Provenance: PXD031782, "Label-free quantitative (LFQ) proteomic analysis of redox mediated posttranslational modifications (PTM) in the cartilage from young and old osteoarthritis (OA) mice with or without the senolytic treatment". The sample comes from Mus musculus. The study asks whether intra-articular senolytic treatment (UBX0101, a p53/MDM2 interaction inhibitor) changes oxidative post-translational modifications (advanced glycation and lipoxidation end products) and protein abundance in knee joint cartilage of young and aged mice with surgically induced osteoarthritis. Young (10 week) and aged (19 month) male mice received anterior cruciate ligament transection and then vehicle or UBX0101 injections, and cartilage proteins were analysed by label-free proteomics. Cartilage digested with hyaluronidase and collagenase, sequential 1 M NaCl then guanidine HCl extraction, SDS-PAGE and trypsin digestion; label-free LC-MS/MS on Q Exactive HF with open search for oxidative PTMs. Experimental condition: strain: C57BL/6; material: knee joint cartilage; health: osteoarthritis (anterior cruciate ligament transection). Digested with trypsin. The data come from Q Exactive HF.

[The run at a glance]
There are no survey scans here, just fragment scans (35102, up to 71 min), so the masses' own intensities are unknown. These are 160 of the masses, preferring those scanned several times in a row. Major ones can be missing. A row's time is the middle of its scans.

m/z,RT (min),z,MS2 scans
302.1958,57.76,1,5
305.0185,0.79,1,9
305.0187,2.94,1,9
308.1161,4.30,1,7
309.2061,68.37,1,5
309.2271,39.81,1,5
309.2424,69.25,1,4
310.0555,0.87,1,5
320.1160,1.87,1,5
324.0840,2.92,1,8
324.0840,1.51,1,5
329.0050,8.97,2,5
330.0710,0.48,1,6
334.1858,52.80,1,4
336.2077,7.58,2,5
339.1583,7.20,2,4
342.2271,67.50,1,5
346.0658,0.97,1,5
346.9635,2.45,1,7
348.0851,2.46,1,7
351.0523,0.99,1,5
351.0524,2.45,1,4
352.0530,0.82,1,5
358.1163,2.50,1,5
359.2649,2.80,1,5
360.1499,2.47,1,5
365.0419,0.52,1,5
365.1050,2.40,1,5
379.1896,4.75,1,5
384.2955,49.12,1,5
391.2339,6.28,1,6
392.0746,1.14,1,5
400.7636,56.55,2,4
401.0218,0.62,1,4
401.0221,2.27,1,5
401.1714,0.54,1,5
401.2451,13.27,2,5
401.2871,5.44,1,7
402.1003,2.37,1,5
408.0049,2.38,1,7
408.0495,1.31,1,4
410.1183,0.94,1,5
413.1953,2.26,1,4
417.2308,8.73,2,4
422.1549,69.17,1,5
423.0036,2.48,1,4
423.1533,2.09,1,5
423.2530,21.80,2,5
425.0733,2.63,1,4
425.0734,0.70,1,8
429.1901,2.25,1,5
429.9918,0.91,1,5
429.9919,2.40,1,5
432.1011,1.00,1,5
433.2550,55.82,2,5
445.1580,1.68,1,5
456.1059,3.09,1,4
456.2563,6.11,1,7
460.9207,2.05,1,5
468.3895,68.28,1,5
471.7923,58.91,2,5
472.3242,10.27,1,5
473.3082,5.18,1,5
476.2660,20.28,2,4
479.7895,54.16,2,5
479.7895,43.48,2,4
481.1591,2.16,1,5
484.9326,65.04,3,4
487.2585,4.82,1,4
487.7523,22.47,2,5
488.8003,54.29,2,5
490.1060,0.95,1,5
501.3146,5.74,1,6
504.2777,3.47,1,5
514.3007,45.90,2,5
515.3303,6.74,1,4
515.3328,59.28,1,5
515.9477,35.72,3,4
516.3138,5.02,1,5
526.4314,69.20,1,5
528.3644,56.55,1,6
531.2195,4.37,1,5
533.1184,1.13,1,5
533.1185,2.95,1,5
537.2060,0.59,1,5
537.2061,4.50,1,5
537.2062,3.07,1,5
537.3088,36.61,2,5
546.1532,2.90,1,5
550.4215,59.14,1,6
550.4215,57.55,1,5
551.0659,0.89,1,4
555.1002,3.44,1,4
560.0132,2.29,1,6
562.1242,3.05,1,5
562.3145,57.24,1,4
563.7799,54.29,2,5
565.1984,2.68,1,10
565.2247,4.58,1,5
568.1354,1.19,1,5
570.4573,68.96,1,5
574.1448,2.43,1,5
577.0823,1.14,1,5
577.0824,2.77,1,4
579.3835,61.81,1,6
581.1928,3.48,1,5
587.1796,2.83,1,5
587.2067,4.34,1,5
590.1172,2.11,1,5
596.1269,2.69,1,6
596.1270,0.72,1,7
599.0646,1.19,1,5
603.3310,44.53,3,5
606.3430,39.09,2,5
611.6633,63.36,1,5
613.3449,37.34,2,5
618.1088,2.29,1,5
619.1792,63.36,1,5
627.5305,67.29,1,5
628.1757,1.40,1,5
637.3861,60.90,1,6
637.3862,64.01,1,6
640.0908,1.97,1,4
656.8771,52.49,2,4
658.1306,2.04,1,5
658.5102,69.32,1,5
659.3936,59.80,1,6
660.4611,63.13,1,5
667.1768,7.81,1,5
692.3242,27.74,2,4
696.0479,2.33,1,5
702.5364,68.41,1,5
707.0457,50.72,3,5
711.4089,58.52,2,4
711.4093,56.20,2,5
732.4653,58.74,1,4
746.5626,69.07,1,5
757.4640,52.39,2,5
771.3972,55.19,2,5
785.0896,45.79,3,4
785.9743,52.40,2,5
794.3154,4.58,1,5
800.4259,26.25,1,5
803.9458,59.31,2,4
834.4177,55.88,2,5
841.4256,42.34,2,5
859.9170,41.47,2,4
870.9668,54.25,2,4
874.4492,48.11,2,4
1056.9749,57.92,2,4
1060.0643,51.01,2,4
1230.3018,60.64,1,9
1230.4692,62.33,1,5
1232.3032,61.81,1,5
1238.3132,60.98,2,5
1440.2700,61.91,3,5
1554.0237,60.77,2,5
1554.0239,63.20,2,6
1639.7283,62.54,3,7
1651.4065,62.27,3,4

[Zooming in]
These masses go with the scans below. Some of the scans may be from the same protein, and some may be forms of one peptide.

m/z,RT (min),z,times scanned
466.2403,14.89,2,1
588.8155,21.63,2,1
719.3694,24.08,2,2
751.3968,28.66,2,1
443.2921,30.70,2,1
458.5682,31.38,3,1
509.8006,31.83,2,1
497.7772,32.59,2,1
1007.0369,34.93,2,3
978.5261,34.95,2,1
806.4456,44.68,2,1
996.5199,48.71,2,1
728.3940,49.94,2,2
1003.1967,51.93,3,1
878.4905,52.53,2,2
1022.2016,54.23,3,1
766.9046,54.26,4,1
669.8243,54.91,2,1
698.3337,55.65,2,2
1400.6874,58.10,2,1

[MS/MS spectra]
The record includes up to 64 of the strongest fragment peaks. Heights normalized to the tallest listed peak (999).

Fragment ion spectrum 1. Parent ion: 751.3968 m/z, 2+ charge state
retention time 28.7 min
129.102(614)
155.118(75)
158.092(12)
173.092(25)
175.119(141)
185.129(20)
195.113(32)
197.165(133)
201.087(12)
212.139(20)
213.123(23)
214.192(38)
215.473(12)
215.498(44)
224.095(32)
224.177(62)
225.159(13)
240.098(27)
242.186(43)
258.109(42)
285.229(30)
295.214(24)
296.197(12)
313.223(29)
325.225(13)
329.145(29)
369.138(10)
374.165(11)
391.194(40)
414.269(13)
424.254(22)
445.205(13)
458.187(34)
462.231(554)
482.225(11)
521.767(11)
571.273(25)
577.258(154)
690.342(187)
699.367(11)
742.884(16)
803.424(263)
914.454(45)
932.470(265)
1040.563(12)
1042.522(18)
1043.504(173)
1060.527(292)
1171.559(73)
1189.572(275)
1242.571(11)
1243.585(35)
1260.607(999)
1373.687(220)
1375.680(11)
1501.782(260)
What each peak is: 158.09: y1-NH3, 173.09: AE-CO internal, 175.12: y1, 185.13: IA internal, 201.09: AE internal, 214.19: a2, 224.18: b2-H2O, 225.16: b2-NH3, 240.10: EQ-H2O internal, 242.19: b2, 258.11: EQ internal, 285.23: a3, 295.21: b3-H2O, 296.20: b3-NH3, 313.22: b3, 329.15: AEQ internal, 374.17: y3-NH3, 391.19: y3, 424.25: b4-H2O, 445.21: y4-NH3, 458.19: AEQE internal, 462.23: y4, 521.77: y9-H2O++, 577.26: y5, 690.34: y6, 699.37: b6, 742.88: p-NH3++, 803.42: y7, 914.45: y8-H2O, 932.47: y8, 1040.56: b9, 1042.52: y9-H2O, 1043.50: y9-NH3, 1060.53: y9, 1171.56: y10-H2O, 1189.57: y10, 1243.59: y11-NH3, 1260.61: y11, 1373.69: y12, 1501.78: p
Leading candidate: KIAEQELLDASER
Confidence in the match: 99%
Protein: Myosin-1 (Myh1, Q5SX40) (or a close relative)

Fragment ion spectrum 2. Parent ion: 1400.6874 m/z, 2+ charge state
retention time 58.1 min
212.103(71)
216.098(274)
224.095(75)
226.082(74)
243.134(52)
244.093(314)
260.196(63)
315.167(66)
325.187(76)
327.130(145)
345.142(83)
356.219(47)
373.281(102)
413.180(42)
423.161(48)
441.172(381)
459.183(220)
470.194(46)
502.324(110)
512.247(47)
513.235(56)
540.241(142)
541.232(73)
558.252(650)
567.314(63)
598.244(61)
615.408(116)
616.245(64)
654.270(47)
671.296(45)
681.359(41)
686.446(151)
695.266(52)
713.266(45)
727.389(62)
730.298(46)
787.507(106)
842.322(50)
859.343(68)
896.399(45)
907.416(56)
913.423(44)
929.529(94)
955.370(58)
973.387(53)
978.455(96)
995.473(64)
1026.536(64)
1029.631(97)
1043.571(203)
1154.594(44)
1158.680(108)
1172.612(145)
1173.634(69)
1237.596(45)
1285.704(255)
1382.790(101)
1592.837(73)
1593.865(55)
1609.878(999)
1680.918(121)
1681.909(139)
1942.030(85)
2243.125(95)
What each peak is: 212.10: PN internal, 216.10: a2, 226.08: b2-H2O, 243.13: LE internal, 244.09: b2, 260.20: y2, 315.17: TNV internal, 325.19: PNI internal, 327.13: b3-H2O, 345.14: b3, 356.22: ILE internal, 373.28: y3, 441.17: b4-H2O, 459.18: b4, 502.32: y4, 540.24: b5-H2O, 558.25: b5, 567.31: PNILE internal, 598.24: b6-NH3, 615.41: y5, 681.36: PNILEN internal, 686.45: y6, 730.30: b7, 842.32: b8-NH3, 859.34: b8, 929.53: y8, 955.37: b10-H2O, 973.39: b10, 1043.57: y9, 1172.61: y10, 1285.70: y11, 1609.88: y14, 1680.92: y15, 1681.91: y15 M+1, 1942.03: y18, 2243.13: y21
Leading candidate: (+57.02)-DATNVGDEGGFAPNILENNEALELLK
Confidence in the match: 75%
Not ruled out: anything else, 25%
Protein: Beta-enolase (Eno3, P21550), if the peptide is right

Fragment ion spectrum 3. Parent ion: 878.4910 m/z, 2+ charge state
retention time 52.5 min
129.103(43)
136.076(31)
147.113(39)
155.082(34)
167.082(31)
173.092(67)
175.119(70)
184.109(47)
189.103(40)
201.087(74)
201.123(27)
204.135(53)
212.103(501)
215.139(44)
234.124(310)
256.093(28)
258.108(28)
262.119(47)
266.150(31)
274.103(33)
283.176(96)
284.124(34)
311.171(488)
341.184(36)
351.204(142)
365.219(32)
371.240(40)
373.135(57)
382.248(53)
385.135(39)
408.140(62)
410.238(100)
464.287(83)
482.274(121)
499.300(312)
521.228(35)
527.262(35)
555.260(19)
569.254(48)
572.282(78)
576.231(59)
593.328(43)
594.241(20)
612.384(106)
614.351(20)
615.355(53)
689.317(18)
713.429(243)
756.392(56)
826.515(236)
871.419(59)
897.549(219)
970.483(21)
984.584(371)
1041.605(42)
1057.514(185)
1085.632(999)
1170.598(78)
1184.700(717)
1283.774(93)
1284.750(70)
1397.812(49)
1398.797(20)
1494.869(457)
What each peak is: 175.12: y1, 184.11: PN-CO internal, 201.12: VT internal, 212.10: PN internal, 215.14: IT internal, 234.12: a2, 262.12: b2, 311.17: PNV internal, 410.24: PNVV internal, 482.27: y4-NH3, 499.30: y4, 555.26: b5-NH3, 572.28: b5, 612.38: y5, 713.43: y6, 826.52: y7, 897.55: y8, 984.58: y9, 1085.63: y10, 1184.70: y11, 1283.77: y12, 1397.81: y13, 1494.87: y14
Leading candidate: (+57.02)-GFPNVVTSAITLPNIR
Confidence in the match: 65%
Not ruled out: anything else, 35%
Protein: Proteoglycan 4 (Prg4, Q9JM99), if the peptide is right

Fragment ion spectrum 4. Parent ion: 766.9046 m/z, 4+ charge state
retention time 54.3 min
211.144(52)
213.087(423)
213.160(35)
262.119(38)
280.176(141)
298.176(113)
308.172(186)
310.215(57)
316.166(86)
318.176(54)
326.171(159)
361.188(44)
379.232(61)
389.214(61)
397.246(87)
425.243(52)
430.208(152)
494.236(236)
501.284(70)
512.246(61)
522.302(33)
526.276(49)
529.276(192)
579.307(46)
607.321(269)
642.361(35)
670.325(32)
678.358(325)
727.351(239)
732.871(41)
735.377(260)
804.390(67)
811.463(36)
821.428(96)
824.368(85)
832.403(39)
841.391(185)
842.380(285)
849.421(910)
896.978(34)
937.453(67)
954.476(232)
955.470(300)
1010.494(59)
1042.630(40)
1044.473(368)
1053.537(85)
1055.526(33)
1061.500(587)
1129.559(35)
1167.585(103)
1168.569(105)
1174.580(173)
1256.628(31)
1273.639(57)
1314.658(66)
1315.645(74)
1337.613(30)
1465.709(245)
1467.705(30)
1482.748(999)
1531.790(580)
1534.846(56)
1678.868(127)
What each peak is: 211.14: LP internal, 213.09: PD internal, 213.16: LV internal, 262.12: FN internal, 280.18: a2, 308.17: b2, 310.22: VLP internal, 316.17: PAF internal, 318.18: y3, 326.17: PDL internal, 361.19: FNV internal, 389.21: y4, 425.24: PDLV internal, 430.21: PAFN internal, 494.24: b4, 526.28: y5, 529.28: PAFNV internal, 607.32: b5, 642.36: PAFNVI internal, 670.33: y7, 678.36: b6, 727.35: y8, 732.87: y15-H2O++, 735.38: b7, 821.43: a8, 824.37: y9-NH3, 832.40: b8-NH3, 841.39: y9, 849.42: b8, 937.45: y10-NH3, 954.48: y10, 1044.47: b10-NH3, 1053.54: y11, 1061.50: b10, 1167.59: y12, 1174.58: b11, 1256.63: b12-NH3, 1314.66: y13, 1465.71: y15-NH3, 1482.75: y15, 1678.87: y17
Leading candidate: H(+57.02)IADLAGNPDLVLPVPAFNVINGGSHAGNK
Confidence in the match: 40%
Not ruled out: (+57.02)-HIADLAGNPDLVLPVPAFNVINGGSHAGNK, 30%; anything else, 30%
Protein: Beta-enolase (Eno3, P21550), if the peptide is right

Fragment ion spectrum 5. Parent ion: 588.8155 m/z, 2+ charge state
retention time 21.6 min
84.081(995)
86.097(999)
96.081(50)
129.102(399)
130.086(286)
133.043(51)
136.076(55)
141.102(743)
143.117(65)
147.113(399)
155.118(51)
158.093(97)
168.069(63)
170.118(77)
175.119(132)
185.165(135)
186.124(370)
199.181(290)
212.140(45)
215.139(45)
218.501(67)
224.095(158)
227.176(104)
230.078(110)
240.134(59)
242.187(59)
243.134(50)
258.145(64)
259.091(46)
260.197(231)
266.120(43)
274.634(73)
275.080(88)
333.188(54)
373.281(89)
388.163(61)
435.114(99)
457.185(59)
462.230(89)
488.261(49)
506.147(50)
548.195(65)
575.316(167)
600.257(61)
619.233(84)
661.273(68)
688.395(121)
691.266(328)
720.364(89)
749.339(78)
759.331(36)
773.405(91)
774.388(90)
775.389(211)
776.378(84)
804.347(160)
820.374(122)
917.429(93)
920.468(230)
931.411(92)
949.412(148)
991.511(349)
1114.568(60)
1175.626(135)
What each peak is: 84.08: K-NH3 immonium, 86.10: L/I immonium, 129.10: y1-H2O, 130.09: y1-NH3, 133.04: C(cam) immonium, 147.11: y1, 186.12: b1, 240.13: b2-NH3, 242.19: y2-H2O, 260.20: y2, 266.12: b4++, 373.28: y3, 388.16: NC(+57.02)L internal, 435.11: C(+57.02)NC(+57.02) internal, 506.15: AC(+57.02)NC(+57.02) internal, 548.20: C(+57.02)NC(+57.02)L internal, 691.27: b5, 804.35: b6, 917.43: b7, 920.47: y7, 991.51: y8
Leading candidate: (+57.02)-KAC(+57.02)NC(+57.02)LLLK
Confidence in the match: 75%
Not ruled out: K(+57.02)AC(+57.02)NC(+57.02)LLLK, 15%
Protein: Beta-enolase (Eno3, P21550) (or a close relative)

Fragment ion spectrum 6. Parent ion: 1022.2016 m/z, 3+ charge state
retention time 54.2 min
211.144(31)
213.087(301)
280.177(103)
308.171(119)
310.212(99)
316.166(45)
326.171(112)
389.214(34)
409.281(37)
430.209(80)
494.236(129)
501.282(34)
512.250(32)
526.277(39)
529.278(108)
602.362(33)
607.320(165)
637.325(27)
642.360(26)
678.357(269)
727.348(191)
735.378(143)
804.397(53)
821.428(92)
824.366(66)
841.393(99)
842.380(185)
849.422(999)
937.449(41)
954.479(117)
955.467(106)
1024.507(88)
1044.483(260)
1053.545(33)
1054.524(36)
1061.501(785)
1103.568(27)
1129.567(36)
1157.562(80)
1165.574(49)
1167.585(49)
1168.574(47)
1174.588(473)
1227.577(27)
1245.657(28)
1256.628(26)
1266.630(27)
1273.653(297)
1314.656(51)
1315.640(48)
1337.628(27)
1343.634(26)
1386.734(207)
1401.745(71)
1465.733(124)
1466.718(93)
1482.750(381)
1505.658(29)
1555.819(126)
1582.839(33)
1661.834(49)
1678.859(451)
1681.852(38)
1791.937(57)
What each peak is: 211.14: LP internal, 213.09: PD internal, 280.18: a2, 308.17: b2, 310.21: VLP internal, 316.17: PAF internal, 326.17: PDL internal, 389.21: y4, 409.28: VLPV internal, 430.21: PAFN internal, 494.24: b4, 526.28: y5, 529.28: PAFNV internal, 607.32: b5, 637.33: b12++, 642.36: PAFNVI internal, 678.36: b6, 727.35: y8, 735.38: b7, 821.43: a8, 824.37: y9-NH3, 841.39: y9, 849.42: b8, 937.45: y10-NH3, 954.48: y10, 1044.48: b10-NH3, 1053.55: y11, 1061.50: b10, 1157.56: b11-NH3, 1167.59: y12, 1174.59: b11, 1245.66: a12, 1256.63: b12-NH3, 1273.65: b12, 1314.66: y13, 1386.73: b13, 1465.73: y15-NH3, 1482.75: y15, 1661.83: y17-NH3, 1678.86: y17, 1791.94: y18
Leading candidate: (+57.02)-HIADLAGNPDLVLPVPAFNVINGGSHAGNK
Confidence in the match: 50%
Not ruled out: H(+57.02)IADLAGNPDLVLPVPAFNVINGGSHAGNK, 25%; anything else, 25%
Protein: Beta-enolase (Eno3, P21550), if the peptide is right

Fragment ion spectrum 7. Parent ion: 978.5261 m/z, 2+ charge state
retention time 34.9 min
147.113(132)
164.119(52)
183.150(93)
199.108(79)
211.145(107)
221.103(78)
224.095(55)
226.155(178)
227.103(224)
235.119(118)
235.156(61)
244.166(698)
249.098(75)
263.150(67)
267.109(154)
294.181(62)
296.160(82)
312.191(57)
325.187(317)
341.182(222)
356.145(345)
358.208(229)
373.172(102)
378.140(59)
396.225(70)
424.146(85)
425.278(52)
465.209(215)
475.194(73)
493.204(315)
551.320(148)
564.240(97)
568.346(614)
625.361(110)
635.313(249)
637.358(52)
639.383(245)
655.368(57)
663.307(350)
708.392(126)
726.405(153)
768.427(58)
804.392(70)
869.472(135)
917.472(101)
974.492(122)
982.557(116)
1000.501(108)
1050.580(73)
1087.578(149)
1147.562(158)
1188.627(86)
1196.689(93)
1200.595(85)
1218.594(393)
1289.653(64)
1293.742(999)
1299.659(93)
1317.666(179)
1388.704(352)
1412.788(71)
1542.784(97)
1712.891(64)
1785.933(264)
What each peak is: 147.11: y1, 183.15: PL-CO internal, 199.11: PT internal, 211.15: PL internal, 226.16: y2-H2O, 227.10: PE internal, 235.12: HP internal, 244.17: y2, 249.10: EH-H2O internal, 267.11: EH internal, 294.18: PTL-H2O internal, 312.19: PTL internal, 325.19: PLN internal, 341.18: y3-NH3, 356.15: PEE internal, 358.21: y3, 396.23: APLN internal, 425.28: PTLL internal, 465.21: EHPT internal, 493.20: PEEH internal, 551.32: y5-NH3, 568.35: y5, 635.31: a6, 639.38: y6, 655.37: PTLLTE internal, 663.31: b6, 768.43: y7, 869.47: y8, 974.49: b9, 982.56: y9, 1087.58: b10, 1188.63: b11, 1196.69: y11, 1293.74: y12, 1299.66: b12-H2O, 1317.67: b12, 1388.70: b13, 1412.79: y13-H2O, 1712.89: b16, 1785.93: y16
Leading candidate: VAPEEHPTLLTEAPLNPK
Confidence in the match: 99%
Protein: Actin, alpha skeletal muscle (Acta1, P68134) (or a close relative)

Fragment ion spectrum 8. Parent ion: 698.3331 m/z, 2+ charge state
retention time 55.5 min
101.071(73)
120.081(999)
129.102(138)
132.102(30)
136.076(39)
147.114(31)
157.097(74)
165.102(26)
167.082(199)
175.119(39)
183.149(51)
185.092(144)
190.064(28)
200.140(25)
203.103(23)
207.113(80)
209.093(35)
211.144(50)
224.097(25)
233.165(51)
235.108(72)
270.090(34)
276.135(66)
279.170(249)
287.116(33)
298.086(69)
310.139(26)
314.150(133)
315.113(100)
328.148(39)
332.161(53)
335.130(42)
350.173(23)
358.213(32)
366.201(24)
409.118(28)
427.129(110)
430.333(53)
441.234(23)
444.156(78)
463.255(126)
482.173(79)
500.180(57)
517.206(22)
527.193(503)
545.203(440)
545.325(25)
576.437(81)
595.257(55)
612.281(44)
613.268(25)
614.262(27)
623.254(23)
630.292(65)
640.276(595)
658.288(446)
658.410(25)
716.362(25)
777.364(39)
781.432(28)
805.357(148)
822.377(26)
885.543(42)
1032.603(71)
What each peak is: 101.07: Q immonium, 120.08: F immonium, 132.10: y1, 157.10: PS-CO internal, 167.08: PS-H2O internal, 185.09: PS internal, 190.06: a1, 207.11: SF-CO internal, 235.11: SF internal, 276.14: FQ internal, 279.17: y2, 287.12: a2, 310.14: PET-H2O internal, 314.15: PSF-H2O internal, 315.11: b2, 328.15: PET internal, 332.16: PSF internal, 366.20: y3, 441.23: PETL internal, 444.16: b3, 463.26: y4, 517.21: a4, 527.19: b4-H2O, 545.20: b4, 630.29: a5, 640.28: b5-H2O, 658.29: b5, 716.36: PETLFQ internal, 777.36: a6, 805.36: b6
Leading candidate: (+57.02)-C(+57.02)PETLFQPSFI
Confidence in the match: 75%
Not ruled out: anything else, 25%
Protein: Actin, alpha skeletal muscle (Acta1, P68134) (or a close relative), if the peptide is right

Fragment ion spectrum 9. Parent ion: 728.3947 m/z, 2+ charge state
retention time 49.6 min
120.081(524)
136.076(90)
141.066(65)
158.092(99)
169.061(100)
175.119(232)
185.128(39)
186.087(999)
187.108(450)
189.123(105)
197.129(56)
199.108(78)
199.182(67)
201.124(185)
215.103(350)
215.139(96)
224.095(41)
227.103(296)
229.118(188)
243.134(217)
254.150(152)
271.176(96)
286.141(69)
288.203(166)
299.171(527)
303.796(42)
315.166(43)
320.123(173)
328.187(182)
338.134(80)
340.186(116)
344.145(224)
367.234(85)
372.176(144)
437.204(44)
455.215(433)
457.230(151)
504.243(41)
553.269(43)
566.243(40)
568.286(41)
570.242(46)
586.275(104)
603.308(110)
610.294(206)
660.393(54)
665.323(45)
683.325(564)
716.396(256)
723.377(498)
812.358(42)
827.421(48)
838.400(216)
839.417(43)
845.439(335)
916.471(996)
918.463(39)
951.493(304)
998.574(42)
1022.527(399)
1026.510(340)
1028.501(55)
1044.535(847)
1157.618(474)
What each peak is: 158.09: a2, 169.06: b2-NH3, 175.12: y1, 186.09: b2, 215.14: EI-CO internal, 243.13: EI internal, 271.18: a3, 288.20: y2, 299.17: b3, 586.28: y4-NH3, 603.31: y4, 716.40: y5, 827.42: y6-H2O, 845.44: y6, 916.47: y7, 1022.53: b9-NH3, 1026.51: y8-H2O, 1044.54: y8, 1157.62: y9
Leading candidate: ANLLQAEIE(+57.02)ELR
Confidence in the match: 40%
Not ruled out: ANLLQAEIEE(+57.02)LR, 35%; anything else, 25%
Protein: Myosin-1 (Myh1, Q5SX40) (or a close relative), if the peptide is right

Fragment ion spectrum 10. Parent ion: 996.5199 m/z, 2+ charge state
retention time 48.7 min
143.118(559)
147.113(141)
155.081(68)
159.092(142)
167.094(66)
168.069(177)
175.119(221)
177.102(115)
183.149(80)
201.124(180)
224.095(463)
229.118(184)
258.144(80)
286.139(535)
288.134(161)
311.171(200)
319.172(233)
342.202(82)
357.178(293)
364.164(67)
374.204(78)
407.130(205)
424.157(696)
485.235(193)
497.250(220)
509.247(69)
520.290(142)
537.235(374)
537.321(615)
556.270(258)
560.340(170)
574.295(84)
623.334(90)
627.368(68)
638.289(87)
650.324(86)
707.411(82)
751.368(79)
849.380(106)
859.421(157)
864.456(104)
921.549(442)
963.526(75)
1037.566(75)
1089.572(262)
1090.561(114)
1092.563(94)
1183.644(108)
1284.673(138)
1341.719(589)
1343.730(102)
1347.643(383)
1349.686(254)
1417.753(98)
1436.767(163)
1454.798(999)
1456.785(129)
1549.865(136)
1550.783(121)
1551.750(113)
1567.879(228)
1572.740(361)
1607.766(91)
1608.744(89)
What each peak is: 143.12: a1, 147.11: y1, 258.14: a2, 286.14: b2, 357.18: b3, 485.24: b4, 556.27: b5, 560.34: y5, 1089.57: y10, 1436.77: y13
Leading candidate: (+57.02)-LDAQASFLSEELAAQTIK
Confidence in the match: 40%
Not ruled out: anything else, 60%
Protein: Inter-alpha-trypsin inhibitor heavy chain H1 (Itih1, Q61702), if the peptide is right

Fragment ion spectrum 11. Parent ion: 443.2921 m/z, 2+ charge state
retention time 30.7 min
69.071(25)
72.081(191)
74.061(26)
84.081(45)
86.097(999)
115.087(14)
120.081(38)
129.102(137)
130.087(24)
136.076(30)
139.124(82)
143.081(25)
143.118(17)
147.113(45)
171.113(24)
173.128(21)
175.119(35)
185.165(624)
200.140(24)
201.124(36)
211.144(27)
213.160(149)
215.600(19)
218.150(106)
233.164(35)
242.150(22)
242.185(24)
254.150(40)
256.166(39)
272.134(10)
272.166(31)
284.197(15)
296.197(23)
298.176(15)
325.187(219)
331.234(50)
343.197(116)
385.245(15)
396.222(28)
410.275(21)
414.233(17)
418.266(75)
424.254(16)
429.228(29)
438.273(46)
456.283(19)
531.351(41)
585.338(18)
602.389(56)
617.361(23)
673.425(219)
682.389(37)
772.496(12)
What each peak is: 72.08: V immonium, 84.08: K-NH3 immonium, 86.10: L/I immonium, 115.09: AA-CO internal, 129.10: y1-H2O, 130.09: y1-NH3, 143.08: AA internal, 143.12: VA-CO internal, 147.11: y1, 171.11: VA internal, 185.17: a2, 200.14: y2-H2O, 201.12: y2-NH3, 213.16: b2, 218.15: y2, 242.15: VAA internal, 256.17: AAL internal, 284.20: b3, 331.23: y3, 343.20: AALS internal, 385.25: ALSI internal, 418.27: y4, 531.35: y5, 602.39: y6, 673.43: y7, 772.50: y8
Leading candidate: IVAALSIAK
Confidence in the match: 99%
Protein: Proteoglycan 4 (Prg4, Q9JM99)

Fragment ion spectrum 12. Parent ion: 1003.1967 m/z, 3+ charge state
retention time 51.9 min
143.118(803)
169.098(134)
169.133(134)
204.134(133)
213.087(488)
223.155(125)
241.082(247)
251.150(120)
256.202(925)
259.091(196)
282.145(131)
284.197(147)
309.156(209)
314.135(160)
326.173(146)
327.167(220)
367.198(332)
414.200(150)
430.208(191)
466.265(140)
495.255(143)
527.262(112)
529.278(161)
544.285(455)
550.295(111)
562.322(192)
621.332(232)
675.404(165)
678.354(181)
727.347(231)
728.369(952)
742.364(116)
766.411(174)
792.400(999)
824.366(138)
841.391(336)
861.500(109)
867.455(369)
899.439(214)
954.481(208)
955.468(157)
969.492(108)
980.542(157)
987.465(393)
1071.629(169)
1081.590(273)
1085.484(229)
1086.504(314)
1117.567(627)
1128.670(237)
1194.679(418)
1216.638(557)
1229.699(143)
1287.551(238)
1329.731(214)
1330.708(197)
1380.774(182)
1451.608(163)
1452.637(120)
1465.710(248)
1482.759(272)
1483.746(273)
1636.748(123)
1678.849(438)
What each peak is: 223.16: a2, 251.15: b2, 326.17: PDL internal, 430.21: PAFN internal, 529.28: PAFNV internal, 550.30: b5, 621.33: b6, 678.35: b7, 727.35: y8, 792.40: b8, 824.37: y9-NH3, 841.39: y9, 954.48: y10, 969.49: b19-NH3++, 987.47: b10-NH3, 1117.57: b11, 1216.64: b12, 1329.73: b13, 1465.71: y15-NH3, 1482.76: y15, 1678.85: y17
Leading candidate: HIADLAGNPDLVLPVPAFNVINGGSHAGNK
Confidence in the match: 90%
Protein: Beta-enolase (Eno3, P21550)

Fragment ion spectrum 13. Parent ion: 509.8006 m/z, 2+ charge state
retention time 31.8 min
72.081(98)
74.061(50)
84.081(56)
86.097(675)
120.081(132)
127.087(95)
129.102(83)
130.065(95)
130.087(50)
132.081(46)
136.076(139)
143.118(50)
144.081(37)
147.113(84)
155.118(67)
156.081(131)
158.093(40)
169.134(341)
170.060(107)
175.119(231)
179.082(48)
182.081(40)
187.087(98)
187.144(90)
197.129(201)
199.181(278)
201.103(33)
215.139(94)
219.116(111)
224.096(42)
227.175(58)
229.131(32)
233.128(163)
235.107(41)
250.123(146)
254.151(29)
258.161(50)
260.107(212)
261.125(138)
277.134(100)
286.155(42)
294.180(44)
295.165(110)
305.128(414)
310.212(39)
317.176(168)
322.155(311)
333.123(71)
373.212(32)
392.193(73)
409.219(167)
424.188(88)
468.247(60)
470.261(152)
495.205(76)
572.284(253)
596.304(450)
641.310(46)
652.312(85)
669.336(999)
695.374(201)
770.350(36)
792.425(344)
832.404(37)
What each peak is: 72.08: V immonium, 84.08: K-NH3 immonium, 86.10: L/I immonium, 120.08: F immonium, 129.10: y1-H2O, 130.09: y1-NH3, 147.11: y1, 199.18: a2, 227.18: b2, 254.15: PVG internal, 294.18: y2, 310.21: LPV internal, 468.25: y4, 596.30: y6, 695.37: y7, 792.43: y8
Leading candidate: ILPVGASSFK
Confidence in the match: 99%
Protein: Beta-enolase (Eno3, P21550)

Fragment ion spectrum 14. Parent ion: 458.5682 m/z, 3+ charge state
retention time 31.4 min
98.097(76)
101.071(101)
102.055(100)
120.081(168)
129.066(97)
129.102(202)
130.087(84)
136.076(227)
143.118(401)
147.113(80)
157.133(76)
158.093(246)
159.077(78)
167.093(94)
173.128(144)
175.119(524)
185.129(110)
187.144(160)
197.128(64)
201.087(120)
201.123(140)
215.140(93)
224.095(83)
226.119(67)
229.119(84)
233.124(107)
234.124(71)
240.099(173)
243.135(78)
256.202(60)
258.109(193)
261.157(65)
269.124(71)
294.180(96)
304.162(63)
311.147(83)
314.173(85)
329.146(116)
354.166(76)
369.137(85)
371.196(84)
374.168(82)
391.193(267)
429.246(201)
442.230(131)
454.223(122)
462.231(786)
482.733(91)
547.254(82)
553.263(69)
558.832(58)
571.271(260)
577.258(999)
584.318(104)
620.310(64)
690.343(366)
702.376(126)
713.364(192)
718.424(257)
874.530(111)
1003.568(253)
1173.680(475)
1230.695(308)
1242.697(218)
Relative to scan 1, the neutral mass is about 128.10 Da lighter. The peaks in common include scan 1's y1, y3, y4, y5 and y6. Moved by the same mass: that scan's b3 to 185.13 (b2 here), b6 to 571.27 (b5 here).
What each peak is: 101.07: Q immonium, 102.06: E immonium, 157.13: a2, 158.09: y1-NH3, 175.12: y1, 185.13: b2, 304.16: y2, 314.17: b3, 329.15: AEQ internal, 374.17: y3-NH3, 391.19: y3, 442.23: b4, 462.23: y4, 553.26: b5-H2O, 571.27: b5, 577.26: y5, 690.34: y6
Leading candidate: IAEQELLDASER
Confidence in the match: 99%
Protein: Myosin-1 (Myh1, Q5SX40) (or a close relative)

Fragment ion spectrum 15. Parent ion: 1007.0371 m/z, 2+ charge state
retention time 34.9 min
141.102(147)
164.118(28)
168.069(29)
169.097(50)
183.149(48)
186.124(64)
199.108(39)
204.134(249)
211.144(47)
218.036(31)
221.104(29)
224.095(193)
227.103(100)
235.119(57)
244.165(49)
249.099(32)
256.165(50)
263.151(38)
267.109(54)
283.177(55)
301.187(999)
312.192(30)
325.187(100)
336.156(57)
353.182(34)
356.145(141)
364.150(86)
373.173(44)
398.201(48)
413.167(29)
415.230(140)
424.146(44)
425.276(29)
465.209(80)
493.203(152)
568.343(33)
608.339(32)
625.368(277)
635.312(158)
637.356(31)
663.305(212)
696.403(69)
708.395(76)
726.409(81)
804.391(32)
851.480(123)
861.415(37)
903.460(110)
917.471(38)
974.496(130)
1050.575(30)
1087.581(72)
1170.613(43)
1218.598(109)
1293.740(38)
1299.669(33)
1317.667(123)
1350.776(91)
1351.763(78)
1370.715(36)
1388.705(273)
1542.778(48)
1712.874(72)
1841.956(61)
What each peak is: no ion series assigned
Leading candidate: no peptide assigned

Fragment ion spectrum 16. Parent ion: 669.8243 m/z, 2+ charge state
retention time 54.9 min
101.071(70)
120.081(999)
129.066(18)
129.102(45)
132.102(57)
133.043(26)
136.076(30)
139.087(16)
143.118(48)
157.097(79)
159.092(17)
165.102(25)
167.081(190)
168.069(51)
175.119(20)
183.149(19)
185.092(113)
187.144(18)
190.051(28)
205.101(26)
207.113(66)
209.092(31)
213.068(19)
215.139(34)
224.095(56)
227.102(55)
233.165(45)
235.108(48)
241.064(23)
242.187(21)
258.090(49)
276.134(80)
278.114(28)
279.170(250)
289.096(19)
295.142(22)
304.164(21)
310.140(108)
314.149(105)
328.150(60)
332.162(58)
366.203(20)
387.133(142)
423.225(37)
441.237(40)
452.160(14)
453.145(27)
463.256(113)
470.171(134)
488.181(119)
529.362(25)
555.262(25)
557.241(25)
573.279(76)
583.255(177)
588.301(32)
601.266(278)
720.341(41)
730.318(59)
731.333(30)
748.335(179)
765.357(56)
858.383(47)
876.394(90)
What each peak is: 101.07: Q immonium, 120.08: F immonium, 132.10: y1, 133.04: a1, 157.10: PS-CO internal, 167.08: PS-H2O internal, 185.09: PS internal, 187.14: TL-CO internal, 207.11: SF-CO internal, 209.09: PE-H2O internal, 215.14: TL internal, 227.10: PE internal, 235.11: SF internal, 258.09: b2, 276.13: FQ internal, 279.17: y2, 310.14: PET-H2O internal, 314.15: PSF-H2O internal, 328.15: PET internal, 332.16: PSF internal, 366.20: y3, 387.13: b3, 441.24: PETL internal, 463.26: y4, 470.17: b4-H2O, 488.18: b4, 583.26: b5-H2O, 588.30: PETLF internal, 601.27: b5, 720.34: a6, 730.32: b6-H2O, 748.34: b6, 858.38: b7-H2O, 876.39: b7
Leading candidate: C(+57.02)PETLFQPSFI
Confidence in the match: 99%
Protein: Actin, alpha skeletal muscle (Acta1, P68134) (or a close relative)

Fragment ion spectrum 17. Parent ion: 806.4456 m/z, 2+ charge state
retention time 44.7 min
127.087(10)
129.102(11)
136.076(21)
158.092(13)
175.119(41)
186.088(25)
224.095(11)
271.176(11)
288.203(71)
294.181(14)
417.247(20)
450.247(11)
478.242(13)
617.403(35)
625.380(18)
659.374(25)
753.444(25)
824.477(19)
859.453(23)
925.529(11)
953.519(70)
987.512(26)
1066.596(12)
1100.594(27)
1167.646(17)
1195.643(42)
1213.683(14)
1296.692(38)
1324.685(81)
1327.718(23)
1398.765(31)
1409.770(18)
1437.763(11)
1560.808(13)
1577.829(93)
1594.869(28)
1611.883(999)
What each peak is: 158.09: y1-NH3, 175.12: y1, 271.18: y2-NH3, 288.20: y2, 417.25: y3, 625.38: b5, 659.37: y5, 753.44: b6, 824.48: b7, 859.45: y7, 925.53: a8, 953.52: b8, 987.51: y8, 1066.60: b9, 1100.59: y9, 1167.65: a10, 1195.64: b10, 1213.68: y10, 1296.69: a11, 1324.69: b11, 1327.72: y11, 1398.77: y12, 1409.77: a12, 1437.76: b12, 1611.88: p
Leading candidate: (+57.02)-RANLLQAEIEELR
Confidence in the match: 85%
Not ruled out: anything else, 15%
Protein: Myosin-1 (Myh1, Q5SX40) (or a close relative)

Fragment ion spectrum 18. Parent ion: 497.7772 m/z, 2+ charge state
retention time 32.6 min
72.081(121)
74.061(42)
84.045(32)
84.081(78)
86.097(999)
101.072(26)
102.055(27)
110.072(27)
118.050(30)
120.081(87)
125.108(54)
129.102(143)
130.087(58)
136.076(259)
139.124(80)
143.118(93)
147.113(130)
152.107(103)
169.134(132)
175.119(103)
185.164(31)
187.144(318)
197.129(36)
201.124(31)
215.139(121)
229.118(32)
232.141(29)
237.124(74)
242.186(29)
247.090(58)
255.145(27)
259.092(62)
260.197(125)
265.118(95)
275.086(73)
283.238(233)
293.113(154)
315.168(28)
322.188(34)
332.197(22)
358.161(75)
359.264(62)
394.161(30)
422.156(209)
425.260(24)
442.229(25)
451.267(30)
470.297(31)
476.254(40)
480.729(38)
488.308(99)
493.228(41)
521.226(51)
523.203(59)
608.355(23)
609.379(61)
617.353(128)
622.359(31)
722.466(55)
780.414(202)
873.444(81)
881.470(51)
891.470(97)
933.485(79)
What each peak is: 72.08: V immonium, 74.06: T immonium, 84.05: E-H2O immonium, 84.08: K-NH3 immonium, 86.10: L/I immonium, 102.06: E immonium, 129.10: y1-H2O, 130.09: y1-NH3, 136.08: Y immonium, 147.11: y1, 187.14: a2, 197.13: b2-H2O, 201.12: EV-CO internal, 215.14: b2, 229.12: EV internal, 237.12: TY-CO internal, 242.19: y2-H2O, 259.09: EE internal, 260.20: y2, 265.12: TY internal, 293.11: YE internal, 358.16: EEV internal, 359.26: y3, 394.16: TYE internal, 422.16: YEE internal, 470.30: y4-H2O, 488.31: y4, 521.23: YEEV internal, 523.20: TYEE internal, 617.35: y5, 780.41: y6, 881.47: y7
Leading candidate: LTYEEVLK
Confidence in the match: 99%
Protein: Inter-alpha-trypsin inhibitor heavy chain H1 (Itih1, Q61702)

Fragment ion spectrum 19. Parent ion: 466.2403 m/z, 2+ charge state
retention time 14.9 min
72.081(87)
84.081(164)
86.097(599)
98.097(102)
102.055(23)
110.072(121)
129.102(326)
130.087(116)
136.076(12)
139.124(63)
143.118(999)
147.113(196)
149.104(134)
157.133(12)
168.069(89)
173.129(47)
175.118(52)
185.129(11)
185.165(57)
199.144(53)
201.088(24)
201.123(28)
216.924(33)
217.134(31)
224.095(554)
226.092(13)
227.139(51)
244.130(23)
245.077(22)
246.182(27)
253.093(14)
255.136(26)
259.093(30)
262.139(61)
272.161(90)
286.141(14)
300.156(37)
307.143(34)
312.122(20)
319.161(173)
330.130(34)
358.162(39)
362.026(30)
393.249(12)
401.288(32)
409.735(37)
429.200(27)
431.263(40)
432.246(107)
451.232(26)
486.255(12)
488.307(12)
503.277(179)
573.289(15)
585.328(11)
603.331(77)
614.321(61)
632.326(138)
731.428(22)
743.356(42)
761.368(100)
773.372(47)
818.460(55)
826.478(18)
What each peak is: 84.08: K-NH3 immonium, 86.10: L/I immonium, 102.06: E immonium, 129.10: y1-H2O, 130.09: y1-NH3, 143.12: a1, 147.11: y1, 157.13: AL-CO internal, 185.13: AL internal, 201.09: EA internal, 244.13: y2-H2O, 259.09: EE internal, 262.14: y2, 272.16: a2, 286.14: LGD internal, 300.16: b2, 312.12: EEA-H2O internal, 319.16: y3, 330.13: EEA internal, 429.20: b3, 432.25: y4, 486.26: y5-NH3, 614.32: y6-H2O, 632.33: y6, 743.36: y7-H2O, 761.37: y7
Leading candidate: (+57.02)-IEEALGDK
Confidence in the match: 90%
Protein: Beta-enolase (Eno3, P21550)

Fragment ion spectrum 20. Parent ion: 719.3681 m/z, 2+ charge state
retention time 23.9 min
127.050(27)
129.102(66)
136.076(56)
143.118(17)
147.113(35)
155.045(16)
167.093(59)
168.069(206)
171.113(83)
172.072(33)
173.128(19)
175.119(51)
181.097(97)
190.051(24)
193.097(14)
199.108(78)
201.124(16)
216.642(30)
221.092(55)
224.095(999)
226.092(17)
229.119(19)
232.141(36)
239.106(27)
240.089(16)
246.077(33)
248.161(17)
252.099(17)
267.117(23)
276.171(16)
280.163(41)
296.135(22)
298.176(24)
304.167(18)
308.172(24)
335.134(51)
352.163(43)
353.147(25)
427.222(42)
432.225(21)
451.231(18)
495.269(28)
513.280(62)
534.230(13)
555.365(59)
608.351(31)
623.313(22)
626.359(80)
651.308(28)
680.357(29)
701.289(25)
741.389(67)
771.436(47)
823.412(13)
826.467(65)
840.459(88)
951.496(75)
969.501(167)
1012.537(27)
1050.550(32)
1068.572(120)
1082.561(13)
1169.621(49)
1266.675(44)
What each peak is: 129.10: y1-H2O, 147.11: y1, 155.05: b2-NH3, 172.07: b2, 201.12: y2-NH3, 252.10: b3-NH3, 298.18: PTV internal, 352.16: b4-H2O, 353.15: b4-NH3, 427.22: PTVE internal, 451.23: b5-H2O, 495.27: y4-H2O, 513.28: y4, 608.35: y5-H2O, 626.36: y5, 741.39: y6, 840.46: y7, 951.50: y8-H2O, 969.50: y8, 1068.57: y9, 1169.62: y10, 1266.68: y11
Leading candidate: GNPTVEVDLH(+57.02)TAK
Confidence in the match: 70%
Not ruled out: anything else, 30%
Protein: Beta-enolase (Eno3, P21550), if the peptide is right

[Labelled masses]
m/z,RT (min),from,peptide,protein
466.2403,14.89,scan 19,(+57.02)-IEEALGDK,Eno3
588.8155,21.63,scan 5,(+57.02)-KAC(+57.02)NC(+57.02)LLLK (site uncertain),Eno3 (or a close relative)
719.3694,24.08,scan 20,GNPTVEVDLH(+57.02)TAK (uncertain),"Eno3, if the peptide is right"
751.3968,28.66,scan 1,KIAEQELLDASER,Myh1 (or a close relative)
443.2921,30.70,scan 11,IVAALSIAK,Prg4
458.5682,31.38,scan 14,IAEQELLDASER,Myh1 (or a close relative)
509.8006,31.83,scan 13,ILPVGASSFK,Eno3
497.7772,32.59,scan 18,LTYEEVLK,Itih1
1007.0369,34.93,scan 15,unknown,-
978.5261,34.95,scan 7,VAPEEHPTLLTEAPLNPK,Acta1 (or a close relative)
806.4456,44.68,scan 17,(+57.02)-RANLLQAEIEELR,Myh1 (or a close relative)
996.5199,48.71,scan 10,(+57.02)-LDAQASFLSEELAAQTIK (only a guess),"Itih1, if the peptide is right"
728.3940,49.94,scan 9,ANLLQAEIE(+57.02)ELR (only a guess),"Myh1 (or a close relative), if the peptide is right"
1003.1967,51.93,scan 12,HIADLAGNPDLVLPVPAFNVINGGSHAGNK,Eno3
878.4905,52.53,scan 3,(+57.02)-GFPNVVTSAITLPNIR (uncertain),"Prg4, if the peptide is right"
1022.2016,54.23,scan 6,(+57.02)-HIADLAGNPDLVLPVPAFNVINGGSHAGNK (only a guess),"Eno3, if the peptide is right"
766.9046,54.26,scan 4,H(+57.02)IADLAGNPDLVLPVPAFNVINGGSHAGNK (only a guess),"Eno3, if the peptide is right"
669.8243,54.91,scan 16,C(+57.02)PETLFQPSFI,Acta1 (or a close relative)
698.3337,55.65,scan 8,(+57.02)-C(+57.02)PETLFQPSFI (uncertain),"Acta1 (or a close relative), if the peptide is right"
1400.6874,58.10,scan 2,(+57.02)-DATNVGDEGGFAPNILENNEALELLK (uncertain),"Eno3, if the peptide is right"

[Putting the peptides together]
- Scans 1, 14 and 17: 3 peptides of Myosin-1 (Myh1, Q5SX40). These scans cover residues 1684-1696 and 1707-1719 of its 1942 residues. Each could also come from a close relative. Scan 9 may belong here too.
- Scans 5, 12, 13 and 19: 4 peptides of Beta-enolase (Eno3, P21550). These scans cover residues 133-162, 170-179, 335-343 and 413-420 of its 434 residues. 1 of the peptides could also come from a close relative. Scans 2, 4, 6 and 20 may belong here too.
- Scans 7 and 16: 2 peptides of Actin, alpha skeletal muscle (Acta1, P68134). These scans cover residues 98-115 and 259-269 of its 377 residues. Each could also come from a close relative. Scan 8 may belong here too.